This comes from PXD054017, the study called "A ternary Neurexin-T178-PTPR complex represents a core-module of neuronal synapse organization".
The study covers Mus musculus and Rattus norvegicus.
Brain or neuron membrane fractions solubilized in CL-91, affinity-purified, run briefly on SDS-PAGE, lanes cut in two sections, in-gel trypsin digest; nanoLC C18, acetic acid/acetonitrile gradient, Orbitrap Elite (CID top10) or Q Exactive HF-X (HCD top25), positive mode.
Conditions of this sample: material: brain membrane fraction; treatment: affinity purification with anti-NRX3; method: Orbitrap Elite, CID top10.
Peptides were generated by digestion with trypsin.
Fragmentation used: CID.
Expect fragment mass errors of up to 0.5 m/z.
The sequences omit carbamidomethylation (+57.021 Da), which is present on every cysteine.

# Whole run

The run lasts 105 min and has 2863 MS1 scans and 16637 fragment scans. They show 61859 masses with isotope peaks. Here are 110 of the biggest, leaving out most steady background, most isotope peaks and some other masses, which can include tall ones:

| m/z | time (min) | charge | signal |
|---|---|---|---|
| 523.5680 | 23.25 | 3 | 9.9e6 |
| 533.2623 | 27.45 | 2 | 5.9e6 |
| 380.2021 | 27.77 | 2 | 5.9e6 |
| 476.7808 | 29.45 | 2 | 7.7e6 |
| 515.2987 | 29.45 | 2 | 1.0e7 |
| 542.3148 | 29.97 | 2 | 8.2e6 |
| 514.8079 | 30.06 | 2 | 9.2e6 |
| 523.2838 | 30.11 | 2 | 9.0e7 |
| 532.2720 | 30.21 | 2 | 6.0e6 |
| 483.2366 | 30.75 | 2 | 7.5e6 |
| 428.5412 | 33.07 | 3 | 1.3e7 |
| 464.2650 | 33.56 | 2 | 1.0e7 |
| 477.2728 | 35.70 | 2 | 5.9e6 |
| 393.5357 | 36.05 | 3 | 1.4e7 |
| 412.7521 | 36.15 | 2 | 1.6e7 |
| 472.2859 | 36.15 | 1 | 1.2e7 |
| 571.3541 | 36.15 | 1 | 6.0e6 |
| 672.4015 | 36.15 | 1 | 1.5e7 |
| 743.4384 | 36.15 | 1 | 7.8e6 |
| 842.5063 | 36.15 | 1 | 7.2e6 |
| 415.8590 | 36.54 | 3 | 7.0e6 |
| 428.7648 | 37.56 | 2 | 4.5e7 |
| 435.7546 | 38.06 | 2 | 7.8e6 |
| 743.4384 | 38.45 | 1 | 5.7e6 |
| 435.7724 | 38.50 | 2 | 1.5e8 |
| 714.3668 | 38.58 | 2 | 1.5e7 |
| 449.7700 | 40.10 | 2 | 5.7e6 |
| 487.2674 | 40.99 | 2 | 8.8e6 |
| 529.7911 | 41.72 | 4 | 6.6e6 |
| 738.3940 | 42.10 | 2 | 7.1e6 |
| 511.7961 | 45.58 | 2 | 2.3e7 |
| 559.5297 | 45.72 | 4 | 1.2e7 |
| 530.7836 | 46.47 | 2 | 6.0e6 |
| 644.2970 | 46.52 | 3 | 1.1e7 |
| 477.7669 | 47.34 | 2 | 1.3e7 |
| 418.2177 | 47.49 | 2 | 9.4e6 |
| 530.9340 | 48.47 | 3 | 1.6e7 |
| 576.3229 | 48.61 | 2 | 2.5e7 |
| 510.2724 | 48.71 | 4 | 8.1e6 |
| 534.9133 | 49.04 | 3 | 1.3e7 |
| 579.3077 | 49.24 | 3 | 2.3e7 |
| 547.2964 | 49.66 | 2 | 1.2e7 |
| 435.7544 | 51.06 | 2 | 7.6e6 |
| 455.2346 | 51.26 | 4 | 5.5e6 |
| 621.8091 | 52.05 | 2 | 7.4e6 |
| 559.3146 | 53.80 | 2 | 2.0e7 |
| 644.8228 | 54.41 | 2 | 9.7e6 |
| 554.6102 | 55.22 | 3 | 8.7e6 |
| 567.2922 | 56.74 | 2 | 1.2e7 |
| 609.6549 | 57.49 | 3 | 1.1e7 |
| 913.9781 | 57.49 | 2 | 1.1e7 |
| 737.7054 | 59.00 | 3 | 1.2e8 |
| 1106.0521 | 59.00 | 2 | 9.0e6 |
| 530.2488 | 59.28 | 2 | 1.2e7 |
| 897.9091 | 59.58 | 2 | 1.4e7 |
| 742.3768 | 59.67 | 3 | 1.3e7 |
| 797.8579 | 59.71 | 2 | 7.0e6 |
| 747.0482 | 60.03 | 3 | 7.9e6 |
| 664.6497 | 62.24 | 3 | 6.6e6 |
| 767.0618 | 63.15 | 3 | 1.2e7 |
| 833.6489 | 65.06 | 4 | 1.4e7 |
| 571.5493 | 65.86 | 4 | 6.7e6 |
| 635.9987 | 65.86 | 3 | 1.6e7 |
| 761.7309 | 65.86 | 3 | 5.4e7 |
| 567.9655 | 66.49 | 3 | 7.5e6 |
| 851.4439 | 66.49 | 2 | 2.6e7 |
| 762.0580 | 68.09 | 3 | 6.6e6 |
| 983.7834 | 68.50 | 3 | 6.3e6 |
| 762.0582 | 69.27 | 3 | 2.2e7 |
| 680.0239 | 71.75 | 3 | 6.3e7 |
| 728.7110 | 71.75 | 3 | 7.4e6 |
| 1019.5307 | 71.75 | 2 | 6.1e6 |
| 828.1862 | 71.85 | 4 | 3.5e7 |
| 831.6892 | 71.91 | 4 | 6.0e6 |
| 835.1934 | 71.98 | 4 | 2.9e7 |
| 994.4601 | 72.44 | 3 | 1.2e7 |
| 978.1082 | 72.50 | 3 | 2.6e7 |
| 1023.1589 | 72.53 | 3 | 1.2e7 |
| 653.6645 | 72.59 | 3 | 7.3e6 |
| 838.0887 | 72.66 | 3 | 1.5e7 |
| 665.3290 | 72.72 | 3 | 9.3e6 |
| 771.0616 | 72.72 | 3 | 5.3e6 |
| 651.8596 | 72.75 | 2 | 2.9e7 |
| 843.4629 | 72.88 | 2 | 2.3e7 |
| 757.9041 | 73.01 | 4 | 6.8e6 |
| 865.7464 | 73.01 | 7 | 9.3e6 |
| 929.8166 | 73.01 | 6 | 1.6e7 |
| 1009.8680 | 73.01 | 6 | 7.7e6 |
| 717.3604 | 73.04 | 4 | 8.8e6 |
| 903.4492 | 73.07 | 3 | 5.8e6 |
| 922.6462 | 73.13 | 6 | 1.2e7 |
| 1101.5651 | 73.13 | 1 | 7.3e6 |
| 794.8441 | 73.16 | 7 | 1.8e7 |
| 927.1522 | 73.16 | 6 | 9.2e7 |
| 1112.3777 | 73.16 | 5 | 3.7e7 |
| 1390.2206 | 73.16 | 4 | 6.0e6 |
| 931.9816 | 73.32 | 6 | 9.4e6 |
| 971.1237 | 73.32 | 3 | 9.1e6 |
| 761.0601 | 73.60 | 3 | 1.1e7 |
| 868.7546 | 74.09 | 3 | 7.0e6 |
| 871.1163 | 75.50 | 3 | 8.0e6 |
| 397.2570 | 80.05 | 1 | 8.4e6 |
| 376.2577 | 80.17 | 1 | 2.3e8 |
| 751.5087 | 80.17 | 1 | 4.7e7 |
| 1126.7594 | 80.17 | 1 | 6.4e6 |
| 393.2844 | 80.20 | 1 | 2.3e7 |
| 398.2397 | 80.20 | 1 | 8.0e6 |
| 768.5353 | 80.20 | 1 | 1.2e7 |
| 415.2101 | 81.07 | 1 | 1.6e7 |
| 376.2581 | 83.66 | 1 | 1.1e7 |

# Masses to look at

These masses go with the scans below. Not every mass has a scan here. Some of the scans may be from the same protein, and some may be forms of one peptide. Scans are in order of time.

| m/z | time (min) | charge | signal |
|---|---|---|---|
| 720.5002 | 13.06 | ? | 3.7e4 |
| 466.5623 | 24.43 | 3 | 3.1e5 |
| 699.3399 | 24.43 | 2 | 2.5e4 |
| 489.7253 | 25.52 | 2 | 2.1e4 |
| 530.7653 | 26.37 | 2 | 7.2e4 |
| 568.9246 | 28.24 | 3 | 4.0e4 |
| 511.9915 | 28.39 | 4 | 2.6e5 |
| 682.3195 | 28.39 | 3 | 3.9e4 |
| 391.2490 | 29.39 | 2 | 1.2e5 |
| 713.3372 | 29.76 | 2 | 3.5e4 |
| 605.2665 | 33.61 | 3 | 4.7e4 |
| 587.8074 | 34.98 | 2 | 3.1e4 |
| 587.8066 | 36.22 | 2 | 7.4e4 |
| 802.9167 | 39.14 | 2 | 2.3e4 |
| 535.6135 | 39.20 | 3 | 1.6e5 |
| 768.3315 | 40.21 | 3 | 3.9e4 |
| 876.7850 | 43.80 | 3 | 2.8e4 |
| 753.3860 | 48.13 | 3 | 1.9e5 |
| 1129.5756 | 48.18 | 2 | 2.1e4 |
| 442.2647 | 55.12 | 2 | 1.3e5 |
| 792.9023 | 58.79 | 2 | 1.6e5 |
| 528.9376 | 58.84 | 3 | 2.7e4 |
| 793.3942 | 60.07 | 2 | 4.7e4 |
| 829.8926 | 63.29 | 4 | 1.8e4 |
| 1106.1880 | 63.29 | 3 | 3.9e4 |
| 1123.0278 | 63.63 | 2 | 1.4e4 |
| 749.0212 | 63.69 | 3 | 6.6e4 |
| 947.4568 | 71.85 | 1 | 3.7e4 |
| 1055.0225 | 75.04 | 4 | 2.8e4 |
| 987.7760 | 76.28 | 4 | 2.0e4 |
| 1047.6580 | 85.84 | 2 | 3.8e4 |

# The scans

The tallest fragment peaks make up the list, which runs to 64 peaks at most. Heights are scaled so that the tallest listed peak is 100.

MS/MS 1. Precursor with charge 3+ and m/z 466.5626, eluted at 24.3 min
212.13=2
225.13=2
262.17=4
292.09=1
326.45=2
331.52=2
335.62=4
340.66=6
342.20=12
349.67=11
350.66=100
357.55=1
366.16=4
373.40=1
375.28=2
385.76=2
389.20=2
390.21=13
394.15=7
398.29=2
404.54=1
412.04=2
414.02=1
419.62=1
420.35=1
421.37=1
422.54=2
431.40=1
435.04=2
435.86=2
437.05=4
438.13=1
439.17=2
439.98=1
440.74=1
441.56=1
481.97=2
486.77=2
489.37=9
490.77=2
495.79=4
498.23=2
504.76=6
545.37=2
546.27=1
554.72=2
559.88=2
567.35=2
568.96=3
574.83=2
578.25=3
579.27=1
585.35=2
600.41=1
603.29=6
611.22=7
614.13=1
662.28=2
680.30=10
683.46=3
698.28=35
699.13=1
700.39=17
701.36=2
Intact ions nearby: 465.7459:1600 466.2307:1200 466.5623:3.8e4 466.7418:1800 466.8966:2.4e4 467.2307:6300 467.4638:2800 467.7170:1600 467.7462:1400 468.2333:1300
Ions assigned: y2 +SR at 262.17 | y3 +Q at 390.21 | y4 +V at 489.37 | y5 +N at 603.29 | y6 +P at 700.39 | y6++ at 350.66 | y7++ +S at 394.15 | b6 at 611.22 | b7 +S at 698.28 | b7++ at 349.67 | b10++ +PNV at 504.76 | b11++ +Q at 568.96 | y5-H2O at 585.35 | b7-H2O at 680.30 | b7 isotope at 699.13 | y6 isotope at 701.36
Possible sequences:
- SHTGDLSPNVQSR (0.99)
From: Arf-GAP with SH3 domain, ANK repeat and PH domain-containing protein 1 (Asap1, Q9QWY8)

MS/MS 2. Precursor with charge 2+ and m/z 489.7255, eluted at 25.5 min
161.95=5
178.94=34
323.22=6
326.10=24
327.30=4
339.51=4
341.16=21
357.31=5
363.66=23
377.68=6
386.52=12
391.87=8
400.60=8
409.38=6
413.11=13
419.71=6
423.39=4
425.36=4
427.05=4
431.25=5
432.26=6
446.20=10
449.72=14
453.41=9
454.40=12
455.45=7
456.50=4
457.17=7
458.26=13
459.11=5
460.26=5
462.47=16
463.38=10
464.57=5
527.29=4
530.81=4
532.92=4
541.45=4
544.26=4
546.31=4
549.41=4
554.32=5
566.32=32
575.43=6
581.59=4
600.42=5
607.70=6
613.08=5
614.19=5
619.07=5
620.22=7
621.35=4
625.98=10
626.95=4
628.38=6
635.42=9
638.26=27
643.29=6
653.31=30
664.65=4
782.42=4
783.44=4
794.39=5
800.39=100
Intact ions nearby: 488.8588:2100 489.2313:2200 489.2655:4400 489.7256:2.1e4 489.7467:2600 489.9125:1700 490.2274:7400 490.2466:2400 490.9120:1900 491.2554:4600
Ions assigned: y1 +C at 178.94 | y2 +F at 326.10 | y3 +S at 413.11 | y5 +PQ at 638.26 | y6 +R at 794.39 | y7++ +P at 446.20 | b3 +SPR at 341.16 | b5 +PQ at 566.32 | b6 +S at 653.31 | b7 +F at 800.39 | y5-H2O at 620.22 | b3-H2O at 323.22 | b7-H2O at 782.42
Possible sequences:
- SPRPQSFC (0.99)
From: Arf-GAP with SH3 domain, ANK repeat and PH domain-containing protein 1 (Asap1, Q9QWY8)

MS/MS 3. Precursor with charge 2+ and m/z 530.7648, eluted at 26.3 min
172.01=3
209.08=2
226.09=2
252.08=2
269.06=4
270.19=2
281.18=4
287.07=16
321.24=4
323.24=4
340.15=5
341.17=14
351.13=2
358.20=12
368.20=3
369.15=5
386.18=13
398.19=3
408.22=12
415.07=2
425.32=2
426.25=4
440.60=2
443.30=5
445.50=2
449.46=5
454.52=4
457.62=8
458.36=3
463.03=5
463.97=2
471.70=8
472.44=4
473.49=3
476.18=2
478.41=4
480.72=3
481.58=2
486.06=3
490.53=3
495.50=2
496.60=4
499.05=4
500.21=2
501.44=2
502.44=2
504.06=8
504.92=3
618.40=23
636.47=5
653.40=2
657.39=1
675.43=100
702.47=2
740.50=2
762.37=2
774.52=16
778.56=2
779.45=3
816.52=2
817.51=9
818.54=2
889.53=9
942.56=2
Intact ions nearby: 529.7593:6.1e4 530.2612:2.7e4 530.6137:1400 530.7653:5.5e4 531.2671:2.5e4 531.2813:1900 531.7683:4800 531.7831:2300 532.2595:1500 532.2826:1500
Ions assigned: y3 +SSK at 321.24 | y4 +S at 408.22 | y6 +PL at 618.40 | y7 +G at 675.43 | y8 +V at 774.52 | y9 +D at 889.53 | y10++ +N at 502.44 | b3 +GND at 287.07 | b4 +V at 386.18 | b5 +G at 443.30 | b7 +PL at 653.40 | b8 +S at 740.50 | y7-H2O at 657.39 | b3-H2O at 269.06 | b4-H2O at 368.20 | b4-NH3 at 369.15 | b5-NH3 at 426.25 | a4 at 358.20
Possible sequences:
- GNDVGPLSSSK (0.99)
From: Arf-GAP with SH3 domain, ANK repeat and PH domain-containing protein 1 (Asap1, Q9QWY8)

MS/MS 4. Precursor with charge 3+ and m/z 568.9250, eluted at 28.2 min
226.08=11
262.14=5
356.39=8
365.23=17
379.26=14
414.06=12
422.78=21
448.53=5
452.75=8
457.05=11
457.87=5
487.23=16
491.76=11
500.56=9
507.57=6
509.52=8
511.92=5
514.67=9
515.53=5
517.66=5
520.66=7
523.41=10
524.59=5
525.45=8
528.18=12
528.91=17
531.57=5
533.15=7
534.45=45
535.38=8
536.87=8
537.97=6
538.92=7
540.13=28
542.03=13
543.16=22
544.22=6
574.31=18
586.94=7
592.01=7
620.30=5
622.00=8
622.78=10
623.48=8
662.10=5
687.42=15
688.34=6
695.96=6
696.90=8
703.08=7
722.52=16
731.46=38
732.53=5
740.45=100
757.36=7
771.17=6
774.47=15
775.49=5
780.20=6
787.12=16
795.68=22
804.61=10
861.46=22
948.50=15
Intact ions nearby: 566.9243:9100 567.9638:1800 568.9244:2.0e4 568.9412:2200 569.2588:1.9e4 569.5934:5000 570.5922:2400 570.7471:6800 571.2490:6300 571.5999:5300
Ions assigned: y2 +DK at 262.14 | y4 +PQ at 487.23 | y5 +S at 574.31 | y6 +I at 687.42 | y7 +S at 774.47 | y8 +S at 861.46 | y9 +S at 948.50 | y10++ +H at 543.16 | y11++ +C at 623.48 | y12++ +F at 696.90 | y13++ +S at 740.45 | y14++ +Q at 804.61 | y14+++ at 536.87 | b2 +PQ at 226.08 | b5 +SFC at 620.30 | b6 +H at 757.36 | b13++ at 722.52 | y10-H2O++ at 534.45 | y13-H2O++ at 731.46 | y6 isotope at 688.34 | y7 isotope at 775.49
Possible sequences:
- PQSFCHSSSISPQDK (0.99)
From: Arf-GAP with SH3 domain, ANK repeat and PH domain-containing protein 1 (Asap1, Q9QWY8)

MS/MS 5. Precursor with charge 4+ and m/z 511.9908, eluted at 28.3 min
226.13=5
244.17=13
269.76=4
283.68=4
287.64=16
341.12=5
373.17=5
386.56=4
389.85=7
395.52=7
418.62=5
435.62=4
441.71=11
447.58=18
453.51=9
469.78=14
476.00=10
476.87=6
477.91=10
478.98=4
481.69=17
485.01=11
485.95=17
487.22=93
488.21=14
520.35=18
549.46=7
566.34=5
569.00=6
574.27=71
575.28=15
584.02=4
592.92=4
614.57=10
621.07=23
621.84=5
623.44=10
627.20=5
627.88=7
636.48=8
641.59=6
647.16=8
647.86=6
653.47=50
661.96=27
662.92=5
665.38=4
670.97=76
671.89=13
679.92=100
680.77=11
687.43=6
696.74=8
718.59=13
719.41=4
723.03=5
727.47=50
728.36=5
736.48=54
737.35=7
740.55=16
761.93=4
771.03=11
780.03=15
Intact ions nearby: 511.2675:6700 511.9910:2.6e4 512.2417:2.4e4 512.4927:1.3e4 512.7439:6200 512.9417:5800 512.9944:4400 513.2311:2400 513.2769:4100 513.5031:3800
Against scan 4, this peptide measures about 340.18 Da heavier. Recurring here: that scan's y4, y5, y6, y11++, y12++ and y13++. Shifted by that mass: that scan's b2 to 566.34 (b5 here).
Ions assigned: y4 at 487.22 | y5 +S at 574.27 | y5++ at 287.64 | y6 +I at 687.43 | y11++ at 623.44 | y12++ +F at 696.74 | y13++ +S at 740.55 | y16+++ +RPQ at 621.07 | b3 +SPR at 341.12 | b5 +PQ at 566.34 | b10++ at 592.92 | b12++ +SS at 679.92 | b13++ +I at 736.48 | b14++ +S at 780.03 | b14+++ at 520.35 | y3-NH3 at 373.17 | b12-H2O++ at 670.97 | b13-H2O++ at 727.47 | b14-H2O++ at 771.03 | y2-H2O or y4++ at 244.17 | b6 or y17+++ at 653.47 | y4 isotope at 488.21 | y5 isotope at 575.28
Possible sequences:
- SPRPQSFCHSSSISPQDK (0.99)
From: Arf-GAP with SH3 domain, ANK repeat and PH domain-containing protein 1 (Asap1, Q9QWY8)

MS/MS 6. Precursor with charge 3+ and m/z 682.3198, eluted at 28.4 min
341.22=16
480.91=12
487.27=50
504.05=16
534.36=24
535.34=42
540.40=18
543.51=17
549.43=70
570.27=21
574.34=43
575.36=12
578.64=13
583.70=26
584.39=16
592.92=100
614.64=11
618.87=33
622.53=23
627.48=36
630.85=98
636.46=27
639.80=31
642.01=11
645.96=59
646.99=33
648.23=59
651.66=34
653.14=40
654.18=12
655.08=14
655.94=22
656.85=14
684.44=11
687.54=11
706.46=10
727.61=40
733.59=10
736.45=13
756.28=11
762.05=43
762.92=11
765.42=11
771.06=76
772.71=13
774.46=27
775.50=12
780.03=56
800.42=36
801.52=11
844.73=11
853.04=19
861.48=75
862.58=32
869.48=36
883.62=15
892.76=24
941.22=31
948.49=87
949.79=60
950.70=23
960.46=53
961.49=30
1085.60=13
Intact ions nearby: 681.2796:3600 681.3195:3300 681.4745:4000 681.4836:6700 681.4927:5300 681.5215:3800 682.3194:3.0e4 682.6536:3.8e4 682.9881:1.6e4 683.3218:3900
Same neutral mass as scan 5, at another charge and at about the same time. The peaks in common include that scan's b3, b10++, b13++, b14++, y4, y5 and y6.
Ions assigned: y4 at 487.27 | y5 +S at 574.34 | y6 +I at 687.54 | y7 +S at 774.46 | y8 +S at 861.48 | y9 +S at 948.49 | y10 +H at 1085.60 | y10++ at 543.51 | y15++ at 853.04 | b3 +SPR at 341.22 | b7 at 800.42 | b8 +C at 960.46 | b8++ at 480.91 | b9++ +H at 549.43 | b10++ +S at 592.92 | b11++ +S at 636.46 | b13++ +SI at 736.45 | b14++ +S at 780.03 | b16++ +PQ at 892.76 | b17++ +D at 949.79 | b9-H2O++ at 540.40 | b16-H2O++ at 883.62 | y5 isotope at 575.36 | y7 isotope at 775.50 | b7 isotope at 801.52 | y8 isotope at 862.58 | b8 isotope at 961.49
Possible sequences:
- SPRPQSFCHSSSISPQDK (0.99)
From: Arf-GAP with SH3 domain, ANK repeat and PH domain-containing protein 1 (Asap1, Q9QWY8)

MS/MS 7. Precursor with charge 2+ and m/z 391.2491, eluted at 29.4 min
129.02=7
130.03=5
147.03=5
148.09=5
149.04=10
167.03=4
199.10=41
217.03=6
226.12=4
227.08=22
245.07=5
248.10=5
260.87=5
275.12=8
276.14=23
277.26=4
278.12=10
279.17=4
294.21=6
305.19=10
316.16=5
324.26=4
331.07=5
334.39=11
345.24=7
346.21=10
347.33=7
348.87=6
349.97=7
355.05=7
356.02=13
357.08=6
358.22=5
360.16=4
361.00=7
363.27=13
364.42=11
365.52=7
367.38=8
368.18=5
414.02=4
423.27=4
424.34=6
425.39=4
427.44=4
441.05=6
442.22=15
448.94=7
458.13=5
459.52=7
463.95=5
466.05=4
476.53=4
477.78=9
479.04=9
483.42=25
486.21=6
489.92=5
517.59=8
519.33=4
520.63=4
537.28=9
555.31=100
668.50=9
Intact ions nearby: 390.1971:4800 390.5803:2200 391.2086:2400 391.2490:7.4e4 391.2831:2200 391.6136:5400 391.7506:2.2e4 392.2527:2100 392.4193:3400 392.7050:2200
Ions assigned: y1 +K at 147.03 | y2 +T at 248.10 | y3 +G at 305.19 | y4 +H at 442.22 | y5 +I at 555.31 | y5++ at 278.12 | y6 +I at 668.50 | b2 +LI at 227.08 | y5-H2O at 537.28 | a2 at 199.10
Possible sequences:
- LIIHGTK (0.99)
From: Paired immunoglobin like type 2 receptor beta 2 like 2 (Pilrb2l3, A0A8I6ABT8, Rattus norvegicus)

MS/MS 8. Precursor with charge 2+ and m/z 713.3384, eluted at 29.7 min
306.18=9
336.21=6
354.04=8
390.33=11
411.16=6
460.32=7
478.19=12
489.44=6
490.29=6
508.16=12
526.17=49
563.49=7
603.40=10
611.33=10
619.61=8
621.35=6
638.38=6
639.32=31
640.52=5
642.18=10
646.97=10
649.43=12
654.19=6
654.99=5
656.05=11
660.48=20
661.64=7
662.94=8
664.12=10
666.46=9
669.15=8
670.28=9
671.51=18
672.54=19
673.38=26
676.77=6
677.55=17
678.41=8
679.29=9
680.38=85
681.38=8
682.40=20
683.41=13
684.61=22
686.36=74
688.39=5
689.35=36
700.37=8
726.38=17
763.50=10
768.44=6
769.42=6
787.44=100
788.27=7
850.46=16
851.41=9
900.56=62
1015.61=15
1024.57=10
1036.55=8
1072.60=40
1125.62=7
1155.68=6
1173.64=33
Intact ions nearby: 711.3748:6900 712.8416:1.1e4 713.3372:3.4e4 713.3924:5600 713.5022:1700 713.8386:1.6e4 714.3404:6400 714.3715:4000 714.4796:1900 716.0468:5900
Relative to scan 1, the neutral mass is about 28.00 Da heavier. The peaks in common include scan 1's y3, y4, y5 and y6. Moved by the same mass: scan 1's b6 to 639.32, b7 to 726.38.
Ions assigned: y3 +QSR at 390.33 | y4 +V at 489.44 | y5 +N at 603.40 | y6 +P at 700.37 | y7 +S at 787.44 | y8 +L at 900.56 | y9 +D at 1015.61 | y10 +G at 1072.60 | y11 +T at 1173.64 | y12++ +H at 656.05 | b4 at 411.16 | b5 +D at 526.17 | b6 +L at 639.32 | b7 +S at 726.38 | b10 +PNV at 1036.55 | y6-H2O at 682.40 | y7-H2O at 769.42 | y11-H2O at 1155.68 | b3-H2O at 336.21 | b6-H2O at 621.35 | a6 at 611.33 | b5-H2O or y9++ at 508.16 | y7 isotope at 788.27
Possible sequences:
- [Formyl]-SHTGDLSPNVQSR (0.75)
- S[Formyl]HTGDLSPNVQSR (0.15)
From: Arf-GAP with SH3 domain, ANK repeat and PH domain-containing protein 1 (Asap1, Q9QWY8)

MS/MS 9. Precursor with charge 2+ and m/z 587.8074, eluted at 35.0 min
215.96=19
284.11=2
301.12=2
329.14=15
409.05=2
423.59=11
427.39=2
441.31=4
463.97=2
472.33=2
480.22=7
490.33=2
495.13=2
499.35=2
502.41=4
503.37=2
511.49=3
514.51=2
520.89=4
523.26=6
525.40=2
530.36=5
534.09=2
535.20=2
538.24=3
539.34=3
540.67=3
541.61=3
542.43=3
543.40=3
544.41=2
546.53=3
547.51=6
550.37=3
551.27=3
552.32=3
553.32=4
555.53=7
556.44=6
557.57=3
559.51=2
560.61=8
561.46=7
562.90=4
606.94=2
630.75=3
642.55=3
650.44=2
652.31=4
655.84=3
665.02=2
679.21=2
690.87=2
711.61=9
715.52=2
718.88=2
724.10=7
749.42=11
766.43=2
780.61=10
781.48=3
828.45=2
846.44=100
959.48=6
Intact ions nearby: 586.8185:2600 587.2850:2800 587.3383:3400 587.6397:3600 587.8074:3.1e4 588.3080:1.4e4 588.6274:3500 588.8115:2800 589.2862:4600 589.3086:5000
Ions assigned: y6 at 749.42 | y7 +P at 846.44 | y7++ at 423.59 | y8 +I at 959.48 | y8++ at 480.22 | b2 +TN at 215.96 | b3 +I at 329.14 | y7-H2O at 828.45 | a3 at 301.12
Possible sequences:
- TNIPPETFQK (0.99)
From: Arf-GAP with SH3 domain, ANK repeat and PH domain-containing protein 1 (Asap1, Q9QWY8)

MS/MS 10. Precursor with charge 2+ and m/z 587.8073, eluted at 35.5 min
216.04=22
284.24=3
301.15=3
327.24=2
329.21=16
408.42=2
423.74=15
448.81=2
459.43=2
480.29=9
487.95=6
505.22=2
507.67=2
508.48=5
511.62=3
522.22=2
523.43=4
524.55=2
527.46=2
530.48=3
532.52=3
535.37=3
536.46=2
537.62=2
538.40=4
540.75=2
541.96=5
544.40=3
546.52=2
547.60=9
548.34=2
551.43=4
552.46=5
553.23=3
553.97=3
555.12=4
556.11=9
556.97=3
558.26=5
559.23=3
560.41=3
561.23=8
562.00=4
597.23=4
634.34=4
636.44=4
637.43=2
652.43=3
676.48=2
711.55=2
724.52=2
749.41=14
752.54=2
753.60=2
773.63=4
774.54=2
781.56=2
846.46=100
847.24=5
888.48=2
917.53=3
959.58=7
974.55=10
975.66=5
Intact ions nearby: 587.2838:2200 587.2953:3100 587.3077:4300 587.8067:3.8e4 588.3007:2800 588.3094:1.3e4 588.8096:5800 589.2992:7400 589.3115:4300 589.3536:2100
Same precursor as scan 9. Shared peaks include scan 9's b2, b3, y6, y7, y7++, y8 and y8++.
Ions assigned: y6 at 749.41 | y7 +P at 846.46 | y7++ at 423.74 | y8 +I at 959.58 | y8++ at 480.29 | b2 +TN at 216.04 | b3 +I at 329.21 | a3 at 301.15
Possible sequences:
- TNIPPETFQK (0.99)
From: Arf-GAP with SH3 domain, ANK repeat and PH domain-containing protein 1 (Asap1, Q9QWY8)

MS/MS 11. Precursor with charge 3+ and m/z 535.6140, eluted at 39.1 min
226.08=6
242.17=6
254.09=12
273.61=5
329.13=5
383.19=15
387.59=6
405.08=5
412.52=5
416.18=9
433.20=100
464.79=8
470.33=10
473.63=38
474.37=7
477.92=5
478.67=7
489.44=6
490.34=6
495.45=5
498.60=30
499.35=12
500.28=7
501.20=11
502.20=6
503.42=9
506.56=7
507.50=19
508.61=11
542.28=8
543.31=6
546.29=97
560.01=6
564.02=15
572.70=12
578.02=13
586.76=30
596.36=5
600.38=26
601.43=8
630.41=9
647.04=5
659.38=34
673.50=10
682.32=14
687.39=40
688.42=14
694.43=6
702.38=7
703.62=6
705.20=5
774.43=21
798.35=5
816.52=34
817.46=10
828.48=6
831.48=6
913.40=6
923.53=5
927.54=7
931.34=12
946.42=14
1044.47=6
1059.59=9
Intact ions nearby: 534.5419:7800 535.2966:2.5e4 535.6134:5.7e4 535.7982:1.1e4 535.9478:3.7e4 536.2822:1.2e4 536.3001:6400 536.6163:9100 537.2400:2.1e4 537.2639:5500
Ions assigned: y4 at 433.20 | y5 +L at 546.29 | y5++ at 273.61 | y6 +L at 659.38 | y7 +D at 774.43 | y10++ +QCE at 596.36 | y12++ +AT at 682.32 | b2 +LK at 242.17 | b5 +ATQ at 542.28 | b6 +C at 702.38 | b7 +E at 831.48 | b8 +D at 946.42 | b8++ at 473.63 | b9 +L at 1059.59 | b10++ +L at 586.76 | b11++ +S at 630.41 | b12++ +Q at 694.43 | y3-NH3 at 329.13 | y12-H2O++ at 673.50 | b8-H2O++ at 464.79 | b7++ or y4-NH3 at 416.18
Possible sequences:
- LKATQCEDLLSQAK (0.99)
From: Arf-GAP with SH3 domain, ANK repeat and PH domain-containing protein 1 (Asap1, Q9QWY8)

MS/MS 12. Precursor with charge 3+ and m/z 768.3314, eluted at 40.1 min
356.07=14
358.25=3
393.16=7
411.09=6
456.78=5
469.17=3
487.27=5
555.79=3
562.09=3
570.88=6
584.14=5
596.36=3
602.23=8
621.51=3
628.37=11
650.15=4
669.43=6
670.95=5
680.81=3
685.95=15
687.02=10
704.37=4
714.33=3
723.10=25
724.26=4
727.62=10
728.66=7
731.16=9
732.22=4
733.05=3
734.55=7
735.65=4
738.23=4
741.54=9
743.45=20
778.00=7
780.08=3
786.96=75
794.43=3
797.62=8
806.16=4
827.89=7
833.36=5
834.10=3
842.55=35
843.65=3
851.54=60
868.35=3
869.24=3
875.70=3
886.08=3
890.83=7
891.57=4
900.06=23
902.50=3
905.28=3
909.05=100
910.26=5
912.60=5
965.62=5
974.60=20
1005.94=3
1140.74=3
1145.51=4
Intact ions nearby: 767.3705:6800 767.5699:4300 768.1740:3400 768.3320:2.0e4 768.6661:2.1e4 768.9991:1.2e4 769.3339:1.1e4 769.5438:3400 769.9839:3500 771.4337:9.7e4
Ions assigned: y6 at 669.43 | y7 +K at 797.62 | y8 +D at 912.60 | y10 +LD at 1140.74 | y10++ at 570.88 | y11++ +D at 628.37 | y12++ +D at 685.95 | y13++ +D at 743.45 | y14++ +S at 786.96 | y15++ +E at 851.54 | y16++ +D at 909.05 | y17++ +M at 974.60 | b3 +[Gln->pyro-Glu]-QDE at 356.07 | b4 +M at 487.27 | b5 +D at 602.23 | b6 +E at 731.16 | y15-H2O++ at 842.55 | y16-H2O++ at 900.06 | b4-H2O at 469.17 | b5-H2O at 584.14 | b6 isotope at 732.22
Possible sequences:
- [Gln->pyro-Glu]-QDEMDESDDDLDDKPSPIKK (0.99)
From: Arf-GAP with SH3 domain, ANK repeat and PH domain-containing protein 1 (Asap1, Q9QWY8)

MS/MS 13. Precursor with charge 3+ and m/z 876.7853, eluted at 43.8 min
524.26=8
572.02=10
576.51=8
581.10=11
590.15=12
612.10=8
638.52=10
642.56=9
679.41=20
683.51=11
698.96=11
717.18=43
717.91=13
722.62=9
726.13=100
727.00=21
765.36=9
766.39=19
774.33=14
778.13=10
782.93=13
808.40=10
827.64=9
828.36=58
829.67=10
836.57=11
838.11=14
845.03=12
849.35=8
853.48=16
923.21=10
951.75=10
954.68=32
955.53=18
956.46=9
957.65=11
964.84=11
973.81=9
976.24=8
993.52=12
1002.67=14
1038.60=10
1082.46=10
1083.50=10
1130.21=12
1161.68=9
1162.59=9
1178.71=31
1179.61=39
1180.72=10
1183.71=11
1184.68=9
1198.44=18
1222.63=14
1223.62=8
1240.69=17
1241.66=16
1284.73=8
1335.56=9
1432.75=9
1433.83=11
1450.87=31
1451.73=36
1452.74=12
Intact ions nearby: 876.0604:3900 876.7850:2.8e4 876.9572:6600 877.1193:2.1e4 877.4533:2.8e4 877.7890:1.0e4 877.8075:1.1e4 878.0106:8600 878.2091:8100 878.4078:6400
Ions assigned: y7 at 679.41 | y8 +S at 766.39 | y9 +S at 853.48 | y10 +T at 954.68 | y12 +TQ at 1183.71 | y13 +G at 1240.69 | y15 +PL at 1450.87 | y15++ at 726.13 | y20++ at 973.81 | b8 at 683.51 | b13 at 1178.71 | b13++ at 590.15 | b14++ +P at 638.52 | b18++ at 838.11 | b26++ at 1198.44 | y13-H2O++ at 612.10 | y15-NH3 at 1433.83 | y15-H2O++ at 717.18 | b13-NH3 at 1161.68 | b20-H2O++ at 923.21 | b23-H2O++ at 1038.60 | y13-H2O or y26++ at 1222.63 | y10 isotope at 955.53 | y12 isotope at 1184.68
Possible sequences:
- NAGKGPTGPPSTLPLGTQTSSGSSTLSK (0.99)
From: Arf-GAP with SH3 domain, ANK repeat and PH domain-containing protein 1 (Asap1, Q9QWY8)

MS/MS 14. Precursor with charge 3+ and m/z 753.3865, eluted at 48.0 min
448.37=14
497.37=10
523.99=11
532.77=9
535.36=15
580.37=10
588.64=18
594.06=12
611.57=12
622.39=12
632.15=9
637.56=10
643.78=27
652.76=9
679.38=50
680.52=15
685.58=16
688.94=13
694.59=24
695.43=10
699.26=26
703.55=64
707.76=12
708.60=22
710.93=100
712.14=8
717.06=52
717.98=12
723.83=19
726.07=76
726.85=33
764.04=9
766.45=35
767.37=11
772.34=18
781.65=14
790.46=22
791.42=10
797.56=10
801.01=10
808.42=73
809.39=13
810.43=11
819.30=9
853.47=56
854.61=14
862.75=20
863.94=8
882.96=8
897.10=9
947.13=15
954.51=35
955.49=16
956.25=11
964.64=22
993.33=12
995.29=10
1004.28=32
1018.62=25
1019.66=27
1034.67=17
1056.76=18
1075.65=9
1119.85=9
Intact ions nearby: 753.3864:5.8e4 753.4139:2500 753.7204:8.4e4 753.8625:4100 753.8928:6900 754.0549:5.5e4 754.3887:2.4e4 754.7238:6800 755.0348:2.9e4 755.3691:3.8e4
Compared with scan 13, this peptide measures about 370.20 Da lighter. The peaks in common include that scan's y7, y8, y9, y10 and y15++. Moved by the same mass: that scan's b13 to 808.42 (b9 here).
Ions assigned: y4 at 448.37 | y5 +S at 535.36 | y6 +S at 622.39 | y7 +G at 679.38 | y8 +S at 766.45 | y9 +S at 853.47 | y10 +T at 954.51 | y15++ at 726.07 | b9 at 808.42 | b11 +PL at 1018.62 | b12 +G at 1075.65 | b15++ +TQT at 703.55 | b19++ at 862.75 | b23++ at 1056.76 | b22-H2O++ at 1004.28 | b9-H2O or b17++ at 790.46 | y7 isotope at 680.52 | y8 isotope at 767.37 | b9 isotope at 809.39 | y9 isotope at 854.61 | y10 isotope at 955.49
Possible sequences:
- GPTGPPSTLPLGTQTSSGSSTLSK (0.99)
From: Arf-GAP with SH3 domain, ANK repeat and PH domain-containing protein 1 (Asap1, Q9QWY8)

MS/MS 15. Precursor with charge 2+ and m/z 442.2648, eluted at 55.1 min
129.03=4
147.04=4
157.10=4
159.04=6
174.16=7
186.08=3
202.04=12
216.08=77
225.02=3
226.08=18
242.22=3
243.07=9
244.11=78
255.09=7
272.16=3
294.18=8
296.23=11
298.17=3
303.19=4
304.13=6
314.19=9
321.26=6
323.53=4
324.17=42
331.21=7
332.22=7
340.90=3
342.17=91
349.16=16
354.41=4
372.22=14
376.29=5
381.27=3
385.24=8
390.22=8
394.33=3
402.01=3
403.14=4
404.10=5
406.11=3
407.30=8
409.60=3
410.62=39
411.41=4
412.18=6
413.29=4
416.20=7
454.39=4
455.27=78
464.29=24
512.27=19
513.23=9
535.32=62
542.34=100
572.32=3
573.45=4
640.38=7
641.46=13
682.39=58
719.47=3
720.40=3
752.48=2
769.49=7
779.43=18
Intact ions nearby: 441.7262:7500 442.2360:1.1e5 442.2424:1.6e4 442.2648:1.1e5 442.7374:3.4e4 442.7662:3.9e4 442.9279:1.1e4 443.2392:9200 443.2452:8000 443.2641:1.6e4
Ions assigned: y1 +K at 147.04 | y2 +P at 244.11 | y3 +Q at 372.22 | y5 +LG at 542.34 | y6 +V at 641.46 | b2 +[Formyl]-LT at 243.07 | b3 +V at 342.17 | b4 +L at 455.27 | b5 +G at 512.27 | b6 +Q at 640.38 | y1-H2O at 129.03 | y2-H2O at 226.08 | y4-NH3 at 412.18 | b2-H2O at 225.02 | b3-H2O at 324.17 | b7-H2O at 719.47 | b7-NH3 at 720.40 | a3 at 314.19
Possible sequences:
- [Formyl]-LTVLGQPK (0.80)
- LT[Formyl]VLGQPK (0.10)
From: Anti-human Langerin 2G3 lambda chain (G0YP42)

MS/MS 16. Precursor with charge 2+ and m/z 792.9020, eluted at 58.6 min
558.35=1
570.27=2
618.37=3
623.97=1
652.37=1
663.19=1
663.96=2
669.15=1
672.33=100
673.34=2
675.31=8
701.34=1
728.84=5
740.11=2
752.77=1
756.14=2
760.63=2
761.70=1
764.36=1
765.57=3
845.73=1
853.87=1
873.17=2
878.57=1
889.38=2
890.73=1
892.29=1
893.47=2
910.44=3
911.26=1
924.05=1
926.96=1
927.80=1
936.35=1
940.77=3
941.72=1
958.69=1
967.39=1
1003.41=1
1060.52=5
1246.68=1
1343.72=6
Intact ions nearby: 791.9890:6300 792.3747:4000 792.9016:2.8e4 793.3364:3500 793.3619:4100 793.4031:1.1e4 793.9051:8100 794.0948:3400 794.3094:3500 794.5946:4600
Against scan 3, the neutral mass is about 524.27 Da heavier. Shared peaks include scan 3's y6 and y7. Shifted by that mass: scan 3's b4 to 910.44 (b9 here).
Ions assigned: y6 at 618.37 | y7 +G at 675.31 | y11 at 1060.52 | y13 +PW at 1343.72 | y13++ at 672.33 | y14++ +I at 728.84 | b9 at 910.44 | b9 isotope at 911.26
Possible sequences:
- GAIPWGNDVGPLSSSK (0.99)
From: Arf-GAP with SH3 domain, ANK repeat and PH domain-containing protein 1 (Asap1, Q9QWY8)

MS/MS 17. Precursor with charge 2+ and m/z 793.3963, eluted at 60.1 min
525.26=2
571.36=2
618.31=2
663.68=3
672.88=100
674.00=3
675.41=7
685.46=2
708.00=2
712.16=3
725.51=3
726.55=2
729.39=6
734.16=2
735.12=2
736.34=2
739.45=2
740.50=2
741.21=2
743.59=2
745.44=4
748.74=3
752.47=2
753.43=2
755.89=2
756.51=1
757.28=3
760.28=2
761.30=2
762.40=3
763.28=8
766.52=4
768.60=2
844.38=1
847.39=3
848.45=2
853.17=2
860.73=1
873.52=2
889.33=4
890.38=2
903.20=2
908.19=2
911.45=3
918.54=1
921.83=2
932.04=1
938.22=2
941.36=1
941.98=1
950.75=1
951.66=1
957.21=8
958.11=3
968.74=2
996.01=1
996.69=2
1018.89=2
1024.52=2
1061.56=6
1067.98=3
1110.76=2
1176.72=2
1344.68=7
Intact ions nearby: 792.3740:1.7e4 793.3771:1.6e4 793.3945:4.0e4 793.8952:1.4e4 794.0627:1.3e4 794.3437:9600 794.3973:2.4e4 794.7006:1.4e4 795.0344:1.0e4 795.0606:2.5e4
Ions assigned: y7 at 675.41 | y11 at 1061.56 | y13 +PW at 1344.68 | y13++ at 672.88 | y14++ +I at 729.39 | b9 at 911.45
Possible sequences:
- GAIPWGN[Deamidated]DVGPLSSSK (0.70)
From: Arf-GAP with SH3 domain, ANK repeat and PH domain-containing protein 1 (Asap1, Q9QWY8), if the peptide is right

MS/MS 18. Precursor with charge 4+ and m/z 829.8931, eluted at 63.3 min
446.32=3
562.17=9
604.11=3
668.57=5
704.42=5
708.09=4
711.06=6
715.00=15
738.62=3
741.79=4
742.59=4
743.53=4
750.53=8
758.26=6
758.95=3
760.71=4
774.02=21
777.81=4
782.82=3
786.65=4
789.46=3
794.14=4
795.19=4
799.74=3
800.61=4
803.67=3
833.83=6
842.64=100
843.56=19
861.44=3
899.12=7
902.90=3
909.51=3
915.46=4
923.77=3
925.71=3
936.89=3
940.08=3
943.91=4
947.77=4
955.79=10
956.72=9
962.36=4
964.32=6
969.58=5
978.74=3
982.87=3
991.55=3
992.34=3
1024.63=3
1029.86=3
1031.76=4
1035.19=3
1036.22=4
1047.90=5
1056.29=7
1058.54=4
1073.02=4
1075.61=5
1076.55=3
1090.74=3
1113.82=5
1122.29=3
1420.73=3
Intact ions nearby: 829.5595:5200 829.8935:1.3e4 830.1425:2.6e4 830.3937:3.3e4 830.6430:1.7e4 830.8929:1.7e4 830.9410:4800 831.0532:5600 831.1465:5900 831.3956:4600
Ions assigned: y14++ at 750.53 | y15++ +S at 794.14 | y16++ +P at 842.64 | y16+++ at 562.17 | y17++ +L at 899.12 | y18++ +N at 955.79 | y19++ +A at 991.55 | b9 at 962.36 | b10 +I at 1075.61 | b10 isotope at 1076.55
Possible sequences:
- NVGNNSFNDIMEANLPSPSPKPTPSSDMTVR (0.99)
From: Arf-GAP with SH3 domain, ANK repeat and PH domain-containing protein 1 (Asap1, Q9QWY8)

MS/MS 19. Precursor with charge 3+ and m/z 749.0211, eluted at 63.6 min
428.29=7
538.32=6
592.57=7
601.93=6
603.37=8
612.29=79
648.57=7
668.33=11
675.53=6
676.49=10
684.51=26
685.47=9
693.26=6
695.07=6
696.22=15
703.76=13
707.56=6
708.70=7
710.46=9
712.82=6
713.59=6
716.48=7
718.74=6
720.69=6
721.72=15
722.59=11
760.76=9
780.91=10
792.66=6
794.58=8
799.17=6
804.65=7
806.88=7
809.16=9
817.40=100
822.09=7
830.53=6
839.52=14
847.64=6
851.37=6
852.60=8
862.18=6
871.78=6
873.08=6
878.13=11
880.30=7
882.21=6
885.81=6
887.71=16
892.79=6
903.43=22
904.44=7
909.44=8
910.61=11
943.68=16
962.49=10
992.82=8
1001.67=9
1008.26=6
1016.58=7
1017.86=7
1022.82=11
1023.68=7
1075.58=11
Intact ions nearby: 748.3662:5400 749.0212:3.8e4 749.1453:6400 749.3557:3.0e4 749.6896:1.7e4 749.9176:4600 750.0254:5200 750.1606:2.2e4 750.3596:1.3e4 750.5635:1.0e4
Ions assigned: y4 at 428.29 | y6 +PS at 612.29 | y8 +NL at 839.52 | y9 +A at 910.61 | y19++ at 1016.58 | b9 at 962.49 | b10 +I at 1075.58 | b10++ at 538.32 | b12++ +ME at 668.33 | b13++ +A at 703.76 | b14++ +N at 760.76 | b15++ +L at 817.40 | b17++ +PS at 909.44 | b19++ +PS at 1001.67
Possible sequences:
- NVGNNSFNDIMEANLPSPSPK (0.90)
From: Arf-GAP with SH3 domain, ANK repeat and PH domain-containing protein 1 (Asap1, Q9QWY8)

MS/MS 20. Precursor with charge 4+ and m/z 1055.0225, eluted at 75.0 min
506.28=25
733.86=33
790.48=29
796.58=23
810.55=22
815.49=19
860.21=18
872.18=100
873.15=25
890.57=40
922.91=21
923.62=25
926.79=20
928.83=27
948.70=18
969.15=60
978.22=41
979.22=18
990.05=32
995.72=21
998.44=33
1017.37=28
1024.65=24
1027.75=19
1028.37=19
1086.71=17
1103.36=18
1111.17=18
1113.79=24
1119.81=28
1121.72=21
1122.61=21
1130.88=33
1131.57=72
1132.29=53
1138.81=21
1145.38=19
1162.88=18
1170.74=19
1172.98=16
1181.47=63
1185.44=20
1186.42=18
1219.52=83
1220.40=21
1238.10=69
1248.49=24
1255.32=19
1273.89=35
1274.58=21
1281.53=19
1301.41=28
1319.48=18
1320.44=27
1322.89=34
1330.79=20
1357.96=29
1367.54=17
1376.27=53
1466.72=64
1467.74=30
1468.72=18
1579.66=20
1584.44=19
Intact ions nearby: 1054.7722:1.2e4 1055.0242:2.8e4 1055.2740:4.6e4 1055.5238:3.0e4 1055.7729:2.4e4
Ions assigned: y4 at 506.28 | y9 at 923.62 | y11 +DM[Oxidation] at 1185.44 | y14 +PAL at 1466.72 | y14++ at 733.86 | y15 +L at 1579.66 | y15++ at 790.48 | y17++ +AE at 890.57 | y19++ +QA at 990.05 | y21++ +II at 1103.36 | y22++ +G at 1131.57 | y23++ +V at 1181.47 | y24++ +L at 1238.10 | b8 at 998.44 | b9 +F at 1145.38 | b10 +Q[Deamidated] at 1274.58 | b21++ at 1219.52 | b22++ +A at 1255.32 | b24++ +EL at 1376.27 | y12-NH3 at 1281.53 | b19-H2O++ at 1111.17 | y11 isotope at 1186.42 | y14 isotope at 1467.74
Possible sequences:
- LQYSLDYDFQ[Deamidated]NNQLLVGIIQAAELPALDM[Oxidation]GGTSDPYVK (0.20)
- LQYSLDYDFQN[Deamidated]NQLLVGIIQAAELPALDM[Oxidation]GGTSDPYVK (0.20)
- LQYSLDYDFQNN[Deamidated]QLLVGIIQAAELPALDM[Oxidation]GGTSDPYVK (0.15)
- LQYSLDYDFQNNQLLVGIIQAAELPALDM[Oxidation]GGTSDPYVK selected as M+1 (0.15)
From: Synaptotagmin-1 (Syt1, P46096), if the peptide is right

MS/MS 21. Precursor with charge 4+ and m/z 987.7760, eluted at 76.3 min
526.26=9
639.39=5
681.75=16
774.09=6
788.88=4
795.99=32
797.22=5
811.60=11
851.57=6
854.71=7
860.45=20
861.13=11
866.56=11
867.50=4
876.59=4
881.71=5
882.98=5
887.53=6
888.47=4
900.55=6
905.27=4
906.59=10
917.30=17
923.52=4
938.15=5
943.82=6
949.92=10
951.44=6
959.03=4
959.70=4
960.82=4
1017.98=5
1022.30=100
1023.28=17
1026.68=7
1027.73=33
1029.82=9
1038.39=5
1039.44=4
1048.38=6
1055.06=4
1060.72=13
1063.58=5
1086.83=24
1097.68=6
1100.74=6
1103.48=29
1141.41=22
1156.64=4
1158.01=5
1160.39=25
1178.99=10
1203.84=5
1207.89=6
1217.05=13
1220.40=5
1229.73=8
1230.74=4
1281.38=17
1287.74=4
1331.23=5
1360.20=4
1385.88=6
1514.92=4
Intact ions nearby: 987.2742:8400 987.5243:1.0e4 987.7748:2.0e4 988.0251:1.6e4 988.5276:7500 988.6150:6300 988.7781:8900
Ions assigned: y15++ at 795.99 | y16++ +E at 860.45 | y17++ +L at 917.30 | y19++ +PL at 1022.30 | y19+++ at 681.75 | y20++ +E at 1086.83 | y21++ +M[Oxidation] at 1160.39 | y22++ +L at 1217.05 | y22+++ at 811.60 | y23++ +E at 1281.38 | y25+++ +GV at 906.59 | y26+++ +E at 949.92 | y28+++ +YA at 1027.73 | y29+++ +V at 1060.72 | y30+++ +Q at 1103.48 | b5 at 526.26 | b6 +I at 639.39 | b8 +QV at 866.56 | b9 +Y at 1029.82 | b10 +A at 1100.74 | b11 +E at 1229.73 | b13 +GV at 1385.88 | b14 +E at 1514.92 | b21++ or y32+++ at 1178.99 | b8 isotope at 867.50 | b11 isotope at 1230.74
Possible sequences:
- DLLALIQVYAEGVELM[Oxidation]EPLLEPGQELGETALHLAVR selected as M+2 (0.90)
From: Arf-GAP with SH3 domain, ANK repeat and PH domain-containing protein 1 (Asap1, Q9QWY8)

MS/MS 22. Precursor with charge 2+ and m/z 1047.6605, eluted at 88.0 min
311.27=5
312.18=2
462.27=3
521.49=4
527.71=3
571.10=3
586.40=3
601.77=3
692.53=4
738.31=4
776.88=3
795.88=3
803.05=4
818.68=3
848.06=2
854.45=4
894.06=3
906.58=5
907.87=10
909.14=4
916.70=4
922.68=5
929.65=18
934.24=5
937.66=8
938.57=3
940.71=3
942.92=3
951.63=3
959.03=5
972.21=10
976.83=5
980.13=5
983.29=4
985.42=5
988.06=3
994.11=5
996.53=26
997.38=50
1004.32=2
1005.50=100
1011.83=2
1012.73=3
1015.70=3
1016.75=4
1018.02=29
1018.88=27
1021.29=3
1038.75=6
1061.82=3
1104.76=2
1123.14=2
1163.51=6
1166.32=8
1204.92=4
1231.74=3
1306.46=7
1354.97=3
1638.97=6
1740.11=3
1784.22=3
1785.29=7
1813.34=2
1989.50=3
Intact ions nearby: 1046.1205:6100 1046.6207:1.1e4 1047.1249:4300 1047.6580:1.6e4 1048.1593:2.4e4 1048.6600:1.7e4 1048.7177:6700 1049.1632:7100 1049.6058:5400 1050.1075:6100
Ions assigned: no ion series assigned
Possible sequences: no confident match

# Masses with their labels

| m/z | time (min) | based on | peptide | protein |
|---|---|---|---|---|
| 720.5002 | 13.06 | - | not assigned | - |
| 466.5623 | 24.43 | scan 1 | SHTGDLSPNVQSR | Asap1 |
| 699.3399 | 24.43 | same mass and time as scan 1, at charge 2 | SHTGDLSPNVQSR | Asap1 |
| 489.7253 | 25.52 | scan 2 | SPRPQSFC | Asap1 |
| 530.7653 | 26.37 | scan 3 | GNDVGPLSSSK | Asap1 |
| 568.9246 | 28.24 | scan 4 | PQSFCHSSSISPQDK | Asap1 |
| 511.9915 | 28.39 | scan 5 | SPRPQSFCHSSSISPQDK | Asap1 |
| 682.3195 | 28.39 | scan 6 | SPRPQSFCHSSSISPQDK | Asap1 |
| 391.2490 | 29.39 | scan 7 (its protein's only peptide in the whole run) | LIIHGTK | Pilrb2l3 (rests on one peptide) |
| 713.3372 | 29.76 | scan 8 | [Formyl]-SHTGDLSPNVQSR (site uncertain) | Asap1 |
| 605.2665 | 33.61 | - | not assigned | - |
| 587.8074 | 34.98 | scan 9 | TNIPPETFQK | Asap1 |
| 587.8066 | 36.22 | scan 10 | TNIPPETFQK | Asap1 |
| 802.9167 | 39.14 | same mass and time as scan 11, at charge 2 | LKATQCEDLLSQAK | Asap1 |
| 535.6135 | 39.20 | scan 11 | LKATQCEDLLSQAK | Asap1 |
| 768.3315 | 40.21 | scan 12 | [Gln->pyro-Glu]-QDEMDESDDDLDDKPSPIKK | Asap1 |
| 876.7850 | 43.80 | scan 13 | NAGKGPTGPPSTLPLGTQTSSGSSTLSK | Asap1 |
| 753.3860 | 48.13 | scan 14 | GPTGPPSTLPLGTQTSSGSSTLSK | Asap1 |
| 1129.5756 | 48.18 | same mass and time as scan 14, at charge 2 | GPTGPPSTLPLGTQTSSGSSTLSK | Asap1 |
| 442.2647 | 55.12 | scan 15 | [Formyl]-LTVLGQPK (site uncertain) | Anti-human Langerin 2G3 lambda chain (G0YP42) |
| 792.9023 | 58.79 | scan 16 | GAIPWGNDVGPLSSSK | Asap1 |
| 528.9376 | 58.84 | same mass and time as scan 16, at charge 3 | GAIPWGNDVGPLSSSK | Asap1 |
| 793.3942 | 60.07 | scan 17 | GAIPWGN[Deamidated]DVGPLSSSK (uncertain) | Asap1, if the peptide is right |
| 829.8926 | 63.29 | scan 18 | NVGNNSFNDIMEANLPSPSPKPTPSSDMTVR | Asap1 |
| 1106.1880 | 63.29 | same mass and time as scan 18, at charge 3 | NVGNNSFNDIMEANLPSPSPKPTPSSDMTVR | Asap1 |
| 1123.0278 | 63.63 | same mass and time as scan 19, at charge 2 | NVGNNSFNDIMEANLPSPSPK | Asap1 |
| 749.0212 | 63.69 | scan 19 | NVGNNSFNDIMEANLPSPSPK | Asap1 |
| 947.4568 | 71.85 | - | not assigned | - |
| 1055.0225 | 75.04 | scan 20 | LQYSLDYDFQ[Deamidated]NNQLLVGIIQAAELPALDM[Oxidation]GGTSDPYVK (only a guess) | Syt1, if the peptide is right |
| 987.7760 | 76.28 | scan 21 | DLLALIQVYAEGVELM[Oxidation]EPLLEPGQELGETALHLAVR selected as M+2 | Asap1 |
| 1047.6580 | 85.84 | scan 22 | not assigned | - |

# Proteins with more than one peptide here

- Scans 1, 2, 3, 4, 5, 6, 8, 9, 10, 11, 12, 13, 14, 16, 18, 19 and 21: 14 peptides of Arf-GAP with SH3 domain, ANK repeat and PH domain-containing protein 1 (Asap1, Q9QWY8). These scans cover residues 524-554, 590-625, 695-708, 726-745, 748-765, 812-839, 868-883, 932-941 and 1039-1051 of its 1147 residues. Scan 17 may belong here too.